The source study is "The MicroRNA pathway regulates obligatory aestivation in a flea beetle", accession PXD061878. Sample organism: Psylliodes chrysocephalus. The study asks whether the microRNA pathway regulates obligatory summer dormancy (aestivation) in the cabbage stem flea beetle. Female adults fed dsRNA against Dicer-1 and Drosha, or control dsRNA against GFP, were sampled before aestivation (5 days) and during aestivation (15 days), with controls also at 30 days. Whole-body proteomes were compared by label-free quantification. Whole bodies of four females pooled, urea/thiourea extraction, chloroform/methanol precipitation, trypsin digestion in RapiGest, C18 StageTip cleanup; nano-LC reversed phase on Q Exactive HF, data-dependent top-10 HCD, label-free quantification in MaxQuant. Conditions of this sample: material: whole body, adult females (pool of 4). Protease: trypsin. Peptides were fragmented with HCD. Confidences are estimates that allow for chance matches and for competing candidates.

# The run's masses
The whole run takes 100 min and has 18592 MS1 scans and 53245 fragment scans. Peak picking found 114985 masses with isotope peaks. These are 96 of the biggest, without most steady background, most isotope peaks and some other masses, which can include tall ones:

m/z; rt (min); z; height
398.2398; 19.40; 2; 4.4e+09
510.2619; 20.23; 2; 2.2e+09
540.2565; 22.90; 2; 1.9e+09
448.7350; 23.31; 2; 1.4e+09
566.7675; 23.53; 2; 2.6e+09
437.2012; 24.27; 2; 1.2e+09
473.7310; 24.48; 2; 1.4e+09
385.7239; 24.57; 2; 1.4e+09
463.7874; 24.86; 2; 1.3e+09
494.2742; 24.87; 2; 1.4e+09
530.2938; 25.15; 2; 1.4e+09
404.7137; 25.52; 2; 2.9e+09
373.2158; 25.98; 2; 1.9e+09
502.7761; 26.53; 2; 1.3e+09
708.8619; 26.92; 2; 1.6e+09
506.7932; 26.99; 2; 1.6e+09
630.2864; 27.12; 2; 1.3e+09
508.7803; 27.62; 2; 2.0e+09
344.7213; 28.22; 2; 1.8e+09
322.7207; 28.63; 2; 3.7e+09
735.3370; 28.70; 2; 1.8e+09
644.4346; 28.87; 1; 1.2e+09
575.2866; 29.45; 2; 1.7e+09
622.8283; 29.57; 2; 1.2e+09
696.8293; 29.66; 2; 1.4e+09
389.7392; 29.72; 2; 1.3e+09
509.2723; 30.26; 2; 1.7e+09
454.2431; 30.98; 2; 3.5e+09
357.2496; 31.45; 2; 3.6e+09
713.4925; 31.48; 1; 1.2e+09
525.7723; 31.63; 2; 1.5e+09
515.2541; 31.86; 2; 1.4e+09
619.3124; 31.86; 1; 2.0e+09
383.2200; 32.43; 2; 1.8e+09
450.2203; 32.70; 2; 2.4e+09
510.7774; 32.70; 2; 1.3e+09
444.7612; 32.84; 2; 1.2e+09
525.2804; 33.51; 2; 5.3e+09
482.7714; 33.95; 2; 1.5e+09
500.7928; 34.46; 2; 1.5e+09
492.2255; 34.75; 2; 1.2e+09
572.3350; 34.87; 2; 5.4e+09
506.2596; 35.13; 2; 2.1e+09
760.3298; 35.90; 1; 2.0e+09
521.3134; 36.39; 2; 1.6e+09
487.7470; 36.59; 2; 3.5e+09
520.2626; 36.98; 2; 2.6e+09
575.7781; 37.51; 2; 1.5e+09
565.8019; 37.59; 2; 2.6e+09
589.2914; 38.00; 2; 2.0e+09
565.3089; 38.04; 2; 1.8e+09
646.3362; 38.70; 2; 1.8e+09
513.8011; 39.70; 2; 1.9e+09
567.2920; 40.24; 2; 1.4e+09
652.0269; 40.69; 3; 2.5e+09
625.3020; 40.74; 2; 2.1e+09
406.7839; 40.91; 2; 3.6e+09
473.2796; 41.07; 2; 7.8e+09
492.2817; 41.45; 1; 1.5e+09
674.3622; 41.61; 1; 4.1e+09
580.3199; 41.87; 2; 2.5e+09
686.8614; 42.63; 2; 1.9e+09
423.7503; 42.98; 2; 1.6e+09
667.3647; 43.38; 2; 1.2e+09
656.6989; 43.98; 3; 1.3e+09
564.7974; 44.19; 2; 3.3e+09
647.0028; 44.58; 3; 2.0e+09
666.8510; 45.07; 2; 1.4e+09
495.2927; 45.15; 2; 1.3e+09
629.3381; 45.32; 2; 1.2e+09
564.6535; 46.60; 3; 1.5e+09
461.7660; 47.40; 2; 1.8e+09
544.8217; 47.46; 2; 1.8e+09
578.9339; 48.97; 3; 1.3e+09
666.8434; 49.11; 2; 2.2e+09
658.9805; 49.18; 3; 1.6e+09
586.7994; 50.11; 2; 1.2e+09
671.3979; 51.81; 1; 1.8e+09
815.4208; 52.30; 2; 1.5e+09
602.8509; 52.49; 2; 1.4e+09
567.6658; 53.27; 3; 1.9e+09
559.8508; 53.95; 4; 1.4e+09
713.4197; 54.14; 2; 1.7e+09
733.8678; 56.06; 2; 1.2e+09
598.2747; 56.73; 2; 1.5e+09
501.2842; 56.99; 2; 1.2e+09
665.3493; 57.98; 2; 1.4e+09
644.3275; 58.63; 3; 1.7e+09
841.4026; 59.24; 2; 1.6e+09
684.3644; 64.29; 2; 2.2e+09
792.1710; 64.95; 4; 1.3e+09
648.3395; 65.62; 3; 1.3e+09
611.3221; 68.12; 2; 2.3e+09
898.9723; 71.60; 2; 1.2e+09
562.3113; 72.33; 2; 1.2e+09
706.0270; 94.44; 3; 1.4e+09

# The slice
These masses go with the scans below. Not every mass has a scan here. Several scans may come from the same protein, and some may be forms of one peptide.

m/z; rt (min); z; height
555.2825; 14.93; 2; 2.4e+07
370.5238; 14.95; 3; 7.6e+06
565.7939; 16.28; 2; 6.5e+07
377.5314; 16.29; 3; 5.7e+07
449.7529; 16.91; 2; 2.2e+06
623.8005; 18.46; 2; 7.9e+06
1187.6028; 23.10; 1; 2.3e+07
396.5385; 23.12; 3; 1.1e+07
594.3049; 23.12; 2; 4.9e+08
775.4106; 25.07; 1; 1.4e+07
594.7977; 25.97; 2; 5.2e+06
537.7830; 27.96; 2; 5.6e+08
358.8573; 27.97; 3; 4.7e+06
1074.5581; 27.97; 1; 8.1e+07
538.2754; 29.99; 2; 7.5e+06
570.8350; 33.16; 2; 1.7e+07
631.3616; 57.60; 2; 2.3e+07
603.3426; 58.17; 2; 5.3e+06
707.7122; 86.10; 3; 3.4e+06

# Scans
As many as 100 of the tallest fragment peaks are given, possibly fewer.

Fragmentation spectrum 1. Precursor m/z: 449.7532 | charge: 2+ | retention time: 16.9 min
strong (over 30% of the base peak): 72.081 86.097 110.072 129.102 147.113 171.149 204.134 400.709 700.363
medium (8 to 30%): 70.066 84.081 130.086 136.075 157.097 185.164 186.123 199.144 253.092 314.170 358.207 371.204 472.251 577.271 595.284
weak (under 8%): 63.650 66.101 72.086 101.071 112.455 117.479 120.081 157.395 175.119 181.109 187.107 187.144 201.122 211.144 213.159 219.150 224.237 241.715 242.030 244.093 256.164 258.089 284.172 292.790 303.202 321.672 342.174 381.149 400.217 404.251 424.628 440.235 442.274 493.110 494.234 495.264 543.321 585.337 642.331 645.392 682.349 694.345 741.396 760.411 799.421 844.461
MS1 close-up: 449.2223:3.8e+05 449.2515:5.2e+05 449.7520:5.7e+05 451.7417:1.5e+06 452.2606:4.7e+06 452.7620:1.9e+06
Peak identities: immonium V 72.08 | y1-H2O 129.10 | a2 171.15 | immonium H 110.07 | immonium L/I 86.10 | y6 700.36 | y1 147.11 | b2 199.14 | immonium K-NH3 84.08 | y1-NH3 130.09 | y3 371.20 | b3 314.17 | y4 472.25 | y2 284.17 | y6-NH3 2+ 342.17 | y7 2+ 400.22 | y5 585.34 | y7 799.42 | y6-H2O 682.35
Proposed peptide: VVDITSHK (very high)

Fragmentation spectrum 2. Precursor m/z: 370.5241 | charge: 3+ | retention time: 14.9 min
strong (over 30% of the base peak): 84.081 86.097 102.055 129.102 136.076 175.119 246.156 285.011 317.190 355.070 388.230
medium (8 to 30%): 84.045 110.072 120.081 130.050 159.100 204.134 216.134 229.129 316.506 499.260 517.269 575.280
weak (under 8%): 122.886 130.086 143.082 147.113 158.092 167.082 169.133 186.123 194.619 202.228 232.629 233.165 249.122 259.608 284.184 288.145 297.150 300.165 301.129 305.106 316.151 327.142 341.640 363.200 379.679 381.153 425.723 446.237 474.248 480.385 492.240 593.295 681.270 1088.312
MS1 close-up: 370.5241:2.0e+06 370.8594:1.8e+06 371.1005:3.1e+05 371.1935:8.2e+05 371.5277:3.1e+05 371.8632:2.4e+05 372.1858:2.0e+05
Peak identities: y4 388.23 | y3 317.19 | immonium E 102.06 | y2 246.16 | immonium K-NH3 84.08 | y1 175.12 | immonium E-H2O 84.05 | immonium F 120.08 | y5-H2O 499.26 | b5-H2O 575.28 | y5 517.27 | b2 216.13 | y3 2+ 159.10 | y2-NH3 229.13 | b5 593.30 | internal AA 143.08 | y3-NH3 300.17 | y4 2+ 194.62 | b3 363.20 | b4 492.24 | y1-NH3 158.09 | b5-H2O 2+ 288.15 | b5 2+ 297.15
Proposed peptide: SKFETEAAAR (very high)

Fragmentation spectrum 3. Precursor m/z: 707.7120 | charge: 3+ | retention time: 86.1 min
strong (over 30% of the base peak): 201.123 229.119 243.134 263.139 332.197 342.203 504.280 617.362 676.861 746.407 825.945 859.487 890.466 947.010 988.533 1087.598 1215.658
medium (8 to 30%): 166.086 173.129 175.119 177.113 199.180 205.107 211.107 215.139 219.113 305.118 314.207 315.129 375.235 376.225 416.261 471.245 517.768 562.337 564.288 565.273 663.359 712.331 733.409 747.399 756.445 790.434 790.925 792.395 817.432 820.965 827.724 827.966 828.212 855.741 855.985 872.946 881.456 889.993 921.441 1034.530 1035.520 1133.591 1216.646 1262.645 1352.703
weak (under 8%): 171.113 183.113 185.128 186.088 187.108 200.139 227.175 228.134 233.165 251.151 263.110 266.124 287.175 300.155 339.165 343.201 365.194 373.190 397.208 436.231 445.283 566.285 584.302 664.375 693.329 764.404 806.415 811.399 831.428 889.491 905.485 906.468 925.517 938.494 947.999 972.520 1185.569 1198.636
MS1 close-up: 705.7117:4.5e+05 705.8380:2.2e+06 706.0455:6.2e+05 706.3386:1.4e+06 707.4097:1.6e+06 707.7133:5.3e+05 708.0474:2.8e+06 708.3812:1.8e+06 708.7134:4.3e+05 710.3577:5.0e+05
Peak identities: y15 2+ 890.47 | y14 2+ 825.95 | b3 342.20 | y5 617.36 | b2 229.12 | y8 988.53 | y6 746.41 | a2 201.12 | y16 2+ 947.01 | y4 504.28 | y11 2+ 676.86 | y10 1215.66 | internal LE 243.13 | y7 859.49 | y9 1087.60 | y15-H2O 2+ 881.46 | y3 375.24 | y13 2+ 790.43 | b9 1034.53 | y1 175.12 | internal LE-CO 215.14 | b11 1262.65 | a3 314.21 | internal IL-CO 199.18 | b4 471.25 | y14-NH3 2+ 817.43 | b2-H2O 211.11 | y11 1352.70 | y12 2+ 733.41 | b9 2+ 517.77 | internal EAN 315.13 | b10 1133.59 | internal ANLH 436.23 | y16-NH3 2+ 938.49 | internal IL 227.18 | internal HQ 266.12 | y6-NH3 2+ 365.19 | b8 906.47 | internal NL-CO 200.14 | y10-NH3 1198.64 | internal LH 251.15 | internal AN 186.09 | internal NL 228.13
Proposed peptide: [+27.9949]-SILEANLHQVEIELESIR (low) / S[+27.9949]ILEANLHQVEIELESIR (very low)

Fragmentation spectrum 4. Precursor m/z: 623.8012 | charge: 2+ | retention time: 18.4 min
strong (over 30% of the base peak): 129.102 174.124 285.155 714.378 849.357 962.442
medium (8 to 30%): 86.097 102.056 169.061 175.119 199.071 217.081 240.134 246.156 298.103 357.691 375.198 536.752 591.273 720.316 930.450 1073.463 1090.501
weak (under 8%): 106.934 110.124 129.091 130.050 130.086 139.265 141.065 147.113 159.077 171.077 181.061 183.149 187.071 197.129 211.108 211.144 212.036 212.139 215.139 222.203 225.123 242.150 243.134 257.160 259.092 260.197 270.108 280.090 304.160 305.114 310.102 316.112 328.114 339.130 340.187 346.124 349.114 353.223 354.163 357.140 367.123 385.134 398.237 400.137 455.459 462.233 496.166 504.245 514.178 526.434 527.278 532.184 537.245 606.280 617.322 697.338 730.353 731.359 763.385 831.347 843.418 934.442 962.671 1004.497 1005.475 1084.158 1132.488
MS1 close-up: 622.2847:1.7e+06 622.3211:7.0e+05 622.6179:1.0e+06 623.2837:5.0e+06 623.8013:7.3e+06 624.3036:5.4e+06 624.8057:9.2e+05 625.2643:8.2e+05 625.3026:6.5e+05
Peak identities: a1 129.10 | y8 962.44 | b2 285.16 | y7 849.36 | internal ES-H2O 199.07 | y6 720.32 | immonium L/I 86.10 | y3 375.20 | y9 1090.50 | y9-NH3 1073.46 | immonium E 102.06 | y5 591.27 | y1 175.12 | internal ES 217.08 | y2 246.16 | y9-H2O 2+ 536.75 | b3 398.24 | internal LE-CO 215.14 | y4 462.23 | a2 257.16 | internal QL 242.15 | internal LE 243.13 | y7-H2O 831.35 | y9-NH3 2+ 537.25 | internal LE-H2O 225.12 | internal EE 259.09 | b4 527.28 | internal EES 346.12 | internal EES-H2O 328.11
Proposed peptide: [+57.0215]-VQLEEESEAR (high)

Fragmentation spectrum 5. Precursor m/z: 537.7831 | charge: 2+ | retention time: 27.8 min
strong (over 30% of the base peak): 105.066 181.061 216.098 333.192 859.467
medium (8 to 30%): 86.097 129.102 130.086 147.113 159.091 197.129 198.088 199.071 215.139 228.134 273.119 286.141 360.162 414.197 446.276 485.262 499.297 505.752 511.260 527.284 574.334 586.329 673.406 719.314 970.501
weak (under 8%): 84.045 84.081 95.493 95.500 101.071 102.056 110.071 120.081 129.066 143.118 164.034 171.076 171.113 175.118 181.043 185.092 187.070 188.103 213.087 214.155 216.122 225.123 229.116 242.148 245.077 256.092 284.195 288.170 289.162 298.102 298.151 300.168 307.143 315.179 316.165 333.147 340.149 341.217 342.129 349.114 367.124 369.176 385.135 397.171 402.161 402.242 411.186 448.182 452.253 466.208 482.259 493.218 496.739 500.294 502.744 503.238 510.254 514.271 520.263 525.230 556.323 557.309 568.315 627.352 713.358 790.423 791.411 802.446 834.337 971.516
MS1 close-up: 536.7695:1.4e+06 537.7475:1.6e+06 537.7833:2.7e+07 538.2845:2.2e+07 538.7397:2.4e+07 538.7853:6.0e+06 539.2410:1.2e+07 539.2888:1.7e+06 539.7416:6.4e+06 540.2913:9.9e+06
Peak identities: b2 216.10 | y7 859.47 | y2 333.19 | y1 147.11 | immonium L/I 86.10 | b2-NH3 199.07 | y3 446.28 | y5 673.41 | internal QGEV 414.20 | y8-H2O 2+ 485.26 | y4 574.33 | y8-NH3 970.50 | internal VQ 228.13 | y1-NH3 130.09 | immonium W 159.09 | y1-H2O 129.10 | b3 273.12 | internal GEV 286.14 | b2-H2O 198.09 | immonium K-NH3 84.08 | y6 802.45 | immonium E 102.06 | a2 188.10 | y4-NH3 557.31 | immonium E-H2O 84.05 | b3-NH3 256.09 | y2-NH3 316.17 | immonium Q 101.07 | b4 402.16 | internal GE 187.07 | internal QI 242.15 | y2-H2O 315.18 | internal VQI 341.22 | y4-H2O 556.32 | b4-NH3 385.14 | internal QI-CO 214.16 | internal EV 229.12
Proposed peptide: SQGEVQIWK (very high)

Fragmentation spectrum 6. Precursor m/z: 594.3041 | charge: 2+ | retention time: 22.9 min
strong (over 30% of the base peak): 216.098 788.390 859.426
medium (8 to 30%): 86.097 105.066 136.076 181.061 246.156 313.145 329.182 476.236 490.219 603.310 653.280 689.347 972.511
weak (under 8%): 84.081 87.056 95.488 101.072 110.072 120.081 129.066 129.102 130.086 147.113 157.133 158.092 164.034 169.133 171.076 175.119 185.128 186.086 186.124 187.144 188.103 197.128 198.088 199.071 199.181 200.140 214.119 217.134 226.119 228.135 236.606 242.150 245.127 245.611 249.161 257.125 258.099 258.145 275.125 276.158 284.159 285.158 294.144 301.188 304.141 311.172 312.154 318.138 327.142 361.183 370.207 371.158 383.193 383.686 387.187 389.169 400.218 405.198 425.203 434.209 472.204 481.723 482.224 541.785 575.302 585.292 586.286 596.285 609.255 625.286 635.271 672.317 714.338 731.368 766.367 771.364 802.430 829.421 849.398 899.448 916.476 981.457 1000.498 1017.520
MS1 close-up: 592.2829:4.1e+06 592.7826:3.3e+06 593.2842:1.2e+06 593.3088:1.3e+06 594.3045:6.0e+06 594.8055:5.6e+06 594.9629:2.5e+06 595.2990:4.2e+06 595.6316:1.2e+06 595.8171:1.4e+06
Peak identities: b2 216.10 | y8 859.43 | y7 788.39 | y9 972.51 | immonium L/I 86.10 | y2 246.16 | b3 329.18 | y5 603.31 | b2-NH3 199.07 | y1 175.12 | y3 361.18 | y6 731.37 | a2 188.10 | internal LA-CO 157.13 | b3-NH3 312.15 | internal LA 185.13 | b2-H2O 198.09 | b4 400.22 | immonium Q 101.07 | b4-NH3 383.19 | b3-H2O 311.17 | y10-H2O 2+ 541.79 | y7-NH3 771.36 | y5-NH3 586.29 | internal AGQ 257.13 | internal AG 129.07 | internal QL 242.15 | internal QLAG 370.21 | a3 301.19 | internal GQ 186.09 | y6-NH3 714.34 | y1-NH3 158.09
Proposed peptide: SQLAGQLEDAR (very high)

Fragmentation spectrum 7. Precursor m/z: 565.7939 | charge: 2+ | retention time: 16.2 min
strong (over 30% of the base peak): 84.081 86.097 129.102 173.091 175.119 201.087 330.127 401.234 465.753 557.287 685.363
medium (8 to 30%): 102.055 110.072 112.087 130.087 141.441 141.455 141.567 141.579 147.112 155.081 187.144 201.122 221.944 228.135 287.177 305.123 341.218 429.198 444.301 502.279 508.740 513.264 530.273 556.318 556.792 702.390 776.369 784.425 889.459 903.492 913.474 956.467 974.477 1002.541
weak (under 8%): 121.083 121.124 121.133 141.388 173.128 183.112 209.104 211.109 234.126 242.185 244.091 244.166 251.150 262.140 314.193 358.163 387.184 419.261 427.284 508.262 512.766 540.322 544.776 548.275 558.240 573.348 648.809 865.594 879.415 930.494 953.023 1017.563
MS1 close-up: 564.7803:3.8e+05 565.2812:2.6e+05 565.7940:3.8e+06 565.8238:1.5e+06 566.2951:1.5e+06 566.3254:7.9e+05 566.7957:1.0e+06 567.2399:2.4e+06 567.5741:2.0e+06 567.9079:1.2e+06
Peak identities: y7 2+ 465.75 | y1 175.12 | b2 201.09 | immonium L/I 86.10 | a2 173.09 | b3 330.13 | y6 2+ 401.23 | p-NH3 2+ 557.29 | y5-NH3 685.36 | b8 956.47 | y7-NH3 913.47 | p-H2O 2+ 556.79 | y6-NH3 784.43 | y4 2+ 287.18 | y8 2+ 530.27 | y5 702.39 | immonium R-NH3 112.09 | y4-NH3 556.32 | y3 444.30 | b4 429.20 | immonium E 102.06 | y4 573.35 | y2-NH3 314.19 | y7 930.49 | internal EEV 358.16 | b5 558.24
Proposed peptide: AEEVEELRR (very high)

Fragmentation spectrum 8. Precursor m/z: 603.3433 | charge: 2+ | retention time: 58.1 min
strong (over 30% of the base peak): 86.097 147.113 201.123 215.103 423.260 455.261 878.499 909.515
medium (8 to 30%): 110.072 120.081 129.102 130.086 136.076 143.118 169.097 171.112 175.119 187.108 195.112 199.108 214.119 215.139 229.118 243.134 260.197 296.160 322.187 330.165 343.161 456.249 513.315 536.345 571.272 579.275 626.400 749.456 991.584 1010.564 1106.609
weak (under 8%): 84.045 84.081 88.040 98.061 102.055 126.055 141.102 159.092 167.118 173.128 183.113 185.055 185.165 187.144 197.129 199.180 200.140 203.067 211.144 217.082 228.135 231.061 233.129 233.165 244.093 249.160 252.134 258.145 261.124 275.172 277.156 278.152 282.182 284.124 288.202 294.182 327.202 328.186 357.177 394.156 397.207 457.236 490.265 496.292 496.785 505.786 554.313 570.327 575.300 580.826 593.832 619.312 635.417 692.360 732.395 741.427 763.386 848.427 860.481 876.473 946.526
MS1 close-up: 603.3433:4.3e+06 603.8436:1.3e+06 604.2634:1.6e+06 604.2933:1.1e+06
Peak identities: immonium L/I 86.10 | b2 215.10 | y7 878.50 | y3 423.26 | y1 147.11 | y6 749.46 | a2 187.11 | y8 991.58 | y9 1106.61 | y4 536.35 | y1-H2O 129.10 | y2 260.20 | immonium Y 136.08 | y1-NH3 130.09 | internal ENV 343.16 | b5 571.27 | b3 328.19 | y5 635.42 | immonium E 102.06 | immonium K-NH3 84.08 | internal NVI 327.20 | y8 2+ 496.29 | internal IEN 357.18 | immonium E-H2O 84.05 | internal NVIY 490.27 | y7-H2O 860.48
Proposed peptide: VN[+0.9840]IENVIYLK (very high)

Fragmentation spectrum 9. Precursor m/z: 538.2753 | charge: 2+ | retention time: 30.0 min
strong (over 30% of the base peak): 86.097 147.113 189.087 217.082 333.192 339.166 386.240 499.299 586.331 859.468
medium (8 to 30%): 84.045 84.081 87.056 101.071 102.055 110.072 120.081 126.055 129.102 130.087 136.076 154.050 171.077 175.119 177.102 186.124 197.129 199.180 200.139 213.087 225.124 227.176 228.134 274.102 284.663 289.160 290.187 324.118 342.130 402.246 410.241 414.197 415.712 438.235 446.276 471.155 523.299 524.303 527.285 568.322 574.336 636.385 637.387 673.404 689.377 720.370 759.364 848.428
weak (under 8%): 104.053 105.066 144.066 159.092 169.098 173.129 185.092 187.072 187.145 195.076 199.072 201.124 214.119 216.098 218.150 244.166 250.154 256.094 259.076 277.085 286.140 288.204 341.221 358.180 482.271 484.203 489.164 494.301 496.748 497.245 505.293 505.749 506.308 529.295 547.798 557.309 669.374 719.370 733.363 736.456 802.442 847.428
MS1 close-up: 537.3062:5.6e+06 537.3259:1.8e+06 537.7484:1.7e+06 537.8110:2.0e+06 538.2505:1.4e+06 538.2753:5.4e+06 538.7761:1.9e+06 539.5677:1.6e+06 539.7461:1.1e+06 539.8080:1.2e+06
Against scan 5, the neutral mass is about 0.98 Da heavier. Recurring here: scan 5's y1, y2, y3, y4, y5, y6 and y7. Shifted by that mass: that scan's b2 to 217.08, b3 to 274.10.
Peak identities: a2 189.09 | b2 217.08 | immonium L/I 86.10 | y7 859.47 | y2 333.19 | y1 147.11 | y1-H2O 129.10 | immonium E 102.06 | y5 673.40 | immonium Q 101.07 | y1-NH3 130.09 | immonium E-H2O 84.05 | internal GEVQ 414.20 | immonium K-NH3 84.08 | y3 446.28 | y4 574.34 | b3 274.10 | immonium W 159.09 | y6 802.44 | internal GEV 286.14 | b5-H2O 484.20 | b2-H2O 199.07 | y4-NH3 557.31 | internal VQI 341.22 | b3-H2O 256.09
Proposed peptide: SQ[+0.9840]GEVQIWK (very high)

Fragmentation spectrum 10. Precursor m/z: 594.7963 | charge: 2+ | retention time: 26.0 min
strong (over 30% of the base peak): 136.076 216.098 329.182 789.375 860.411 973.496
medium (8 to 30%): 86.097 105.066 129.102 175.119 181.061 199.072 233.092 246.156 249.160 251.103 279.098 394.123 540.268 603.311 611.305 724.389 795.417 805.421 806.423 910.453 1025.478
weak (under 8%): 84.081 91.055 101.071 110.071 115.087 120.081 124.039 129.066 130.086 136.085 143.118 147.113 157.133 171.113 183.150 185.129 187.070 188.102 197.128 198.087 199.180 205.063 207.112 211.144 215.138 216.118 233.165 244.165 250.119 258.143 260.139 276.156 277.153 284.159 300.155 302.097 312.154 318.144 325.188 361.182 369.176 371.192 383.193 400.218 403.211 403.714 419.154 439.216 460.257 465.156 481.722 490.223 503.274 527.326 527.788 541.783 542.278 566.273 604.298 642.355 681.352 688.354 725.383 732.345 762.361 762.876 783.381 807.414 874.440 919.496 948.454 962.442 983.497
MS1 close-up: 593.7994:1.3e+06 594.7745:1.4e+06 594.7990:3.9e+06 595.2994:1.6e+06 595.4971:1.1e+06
Compared with scan 6, the neutral mass is about 0.98 Da heavier. Shared peaks include scan 6's b2, b3, b4, y1, y2, y3 and y5. Moved by the same mass: that scan's y6 to 732.35, y7 to 789.38, y8 to 860.41, y9 to 973.50.
Peak identities: b2 216.10 | y8 860.41 | y7 789.38 | y9 973.50 | b3 329.18 | y2 246.16 | immonium L/I 86.10 | y5 603.31 | b2-NH3 199.07 | y1 175.12 | y6 732.35 | internal LA 185.13 | y3 361.18 | y4 490.22 | b3-NH3 312.15 | b4 400.22 | internal LA-CO 157.13 | y10-H2O 2+ 542.28 | b2-H2O 198.09 | internal LAGQ[+0.9840] 371.19 | a2 188.10 | internal GQ[+0.9840]L 300.16 | internal GQ[+0.9840] 187.07 | b7-H2O 681.35 | immonium Q 101.07 | internal AG 129.07 | b4-NH3 383.19
Proposed peptide: SQLAGQ[+0.9840]LEDAR (very high)

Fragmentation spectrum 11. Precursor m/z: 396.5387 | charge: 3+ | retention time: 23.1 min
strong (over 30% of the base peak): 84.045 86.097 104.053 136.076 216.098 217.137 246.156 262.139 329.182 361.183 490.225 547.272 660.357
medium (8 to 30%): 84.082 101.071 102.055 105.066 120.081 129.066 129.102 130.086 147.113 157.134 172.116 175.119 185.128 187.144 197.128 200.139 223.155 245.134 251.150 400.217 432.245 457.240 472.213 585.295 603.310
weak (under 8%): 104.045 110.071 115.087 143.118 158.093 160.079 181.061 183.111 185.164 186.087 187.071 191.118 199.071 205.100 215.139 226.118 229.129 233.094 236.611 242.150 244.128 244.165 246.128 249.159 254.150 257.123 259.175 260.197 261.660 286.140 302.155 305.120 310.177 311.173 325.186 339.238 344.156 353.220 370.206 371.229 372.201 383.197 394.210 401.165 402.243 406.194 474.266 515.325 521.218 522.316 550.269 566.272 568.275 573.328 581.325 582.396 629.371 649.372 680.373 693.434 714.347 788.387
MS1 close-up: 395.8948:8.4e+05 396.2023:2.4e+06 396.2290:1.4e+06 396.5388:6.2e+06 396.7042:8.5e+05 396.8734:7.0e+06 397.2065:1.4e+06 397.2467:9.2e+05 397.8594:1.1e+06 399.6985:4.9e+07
Same neutral mass as scan 6, at another charge and at about the same time. The peaks in common include scan 6's b2, b3, b4, y1, y2, y3, y5 and y7.
Peak identities: immonium L/I 86.10 | y2 246.16 | y3 361.18 | y4 490.23 | b2 216.10 | immonium E-H2O 84.05 | b3 329.18 | y5 603.31 | y1 175.12 | y4-H2O 472.21 | immonium E 102.06 | b4 400.22 | b5 457.24 | immonium Q 101.07 | b6 585.30 | y3-NH3 344.16 | internal LAG 242.15 | y6-NH3 714.35 | y7 788.39 | y1-NH3 158.09 | y4-H2O 2+ 236.61 | b2-NH3 199.07 | b6-NH3 568.28 | internal QLAG 370.21 | internal AGQ 257.12 | b3-H2O 311.17 | y5 2+ 302.16 | y2-NH3 229.13 | b7-H2O 680.37
Proposed peptide: SQLAGQLEDAR (very high)

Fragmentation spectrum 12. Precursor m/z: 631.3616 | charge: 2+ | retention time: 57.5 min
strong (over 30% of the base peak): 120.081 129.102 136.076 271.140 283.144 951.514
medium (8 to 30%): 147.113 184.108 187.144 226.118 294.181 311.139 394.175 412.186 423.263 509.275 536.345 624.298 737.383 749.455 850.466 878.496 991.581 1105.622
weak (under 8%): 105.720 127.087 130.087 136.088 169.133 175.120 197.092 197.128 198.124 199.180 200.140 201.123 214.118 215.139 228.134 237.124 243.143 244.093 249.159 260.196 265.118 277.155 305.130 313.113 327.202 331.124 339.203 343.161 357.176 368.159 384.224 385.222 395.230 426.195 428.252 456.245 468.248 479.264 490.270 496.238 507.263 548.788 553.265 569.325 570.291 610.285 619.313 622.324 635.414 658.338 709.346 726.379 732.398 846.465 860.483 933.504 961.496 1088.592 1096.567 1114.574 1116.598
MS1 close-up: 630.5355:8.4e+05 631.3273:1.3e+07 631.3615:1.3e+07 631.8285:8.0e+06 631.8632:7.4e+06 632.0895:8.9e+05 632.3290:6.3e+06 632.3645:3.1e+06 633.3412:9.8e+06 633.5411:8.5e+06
Against scan 8, the neutral mass is about 56.04 Da heavier. The peaks in common include that scan's y1, y2, y3, y4, y5, y6, y7 and y8. Shifted by that mass: that scan's b2 to 271.14, b3 to 384.22.
Peak identities: a1 129.10 | immonium Y 136.08 | b2 271.14 | y7 878.50 | y8 991.58 | y3 423.26 | y1 147.11 | y9 1105.62 | y6 749.46 | y4 536.35 | y2 260.20 | internal IENV 456.25 | b3 384.22 | y1-NH3 130.09 | b6 726.38 | internal ENV 343.16 | y9-NH3 1088.59 | y7-H2O 860.48 | a2 243.14 | internal NIE 357.18 | y5 635.41 | internal NVI 327.20 | internal IY 277.16 | internal NI-CO 200.14 | b6-NH3 709.35 | internal NVIY 490.27 | internal NI 228.13 | b4-NH3 496.24 | internal IY-CO 249.16 | internal NV 214.12 | b5-NH3 610.29 | internal EN 244.09
Proposed peptide: [+57.0215]-VNIENVIYLK (moderate)

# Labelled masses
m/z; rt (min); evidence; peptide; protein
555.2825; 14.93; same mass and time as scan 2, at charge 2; SKFETEAAAR; Paramyosin (A0A9P0GES1)
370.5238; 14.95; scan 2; SKFETEAAAR; Paramyosin (A0A9P0GES1)
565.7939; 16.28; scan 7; AEEVEELRR; Paramyosin (A0A9P0GES1)
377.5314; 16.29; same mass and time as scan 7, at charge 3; AEEVEELRR; Paramyosin (A0A9P0GES1)
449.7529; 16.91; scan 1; VVDITSHK; Paramyosin (A0A9P0GES1)
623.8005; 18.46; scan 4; [+57.0215]-VQLEEESEAR; Paramyosin (A0A9P0GES1)
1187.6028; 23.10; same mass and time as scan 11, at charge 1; SQLAGQLEDAR; Paramyosin (A0A9P0GES1)
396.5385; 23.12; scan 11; SQLAGQLEDAR; Paramyosin (A0A9P0GES1)
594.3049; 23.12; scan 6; SQLAGQLEDAR; Paramyosin (A0A9P0GES1)
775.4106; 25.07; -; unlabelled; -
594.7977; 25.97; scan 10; SQLAGQ[+0.9840]LEDAR; Paramyosin (A0A9P0GES1)
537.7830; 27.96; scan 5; SQGEVQIWK; Paramyosin (A0A9P0GES1)
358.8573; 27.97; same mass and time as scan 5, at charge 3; SQGEVQIWK; Paramyosin (A0A9P0GES1)
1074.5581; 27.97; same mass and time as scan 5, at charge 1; SQGEVQIWK; Paramyosin (A0A9P0GES1)
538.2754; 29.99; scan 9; SQ[+0.9840]GEVQIWK; Paramyosin (A0A9P0GES1)
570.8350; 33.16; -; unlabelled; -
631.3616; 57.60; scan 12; [+57.0215]-VNIENVIYLK (uncertain); Paramyosin (A0A9P0GES1), if the peptide is right
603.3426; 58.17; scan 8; VN[+0.9840]IENVIYLK; Paramyosin (A0A9P0GES1)
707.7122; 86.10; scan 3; [+27.9949]-SILEANLHQVEIELESIR (site uncertain); Paramyosin (A0A9P0GES1)

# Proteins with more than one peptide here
- Scans 1, 2, 3, 4, 5, 6, 7, 8, 9, 10 and 11: 8 peptides of Paramyosin (PSYICH_LOCUS13448, A0A9P0GES1). These scans cover residues 198-205, 224-244, 255-282 and 292-319 of its 878 residues. Scan 12 may belong here too.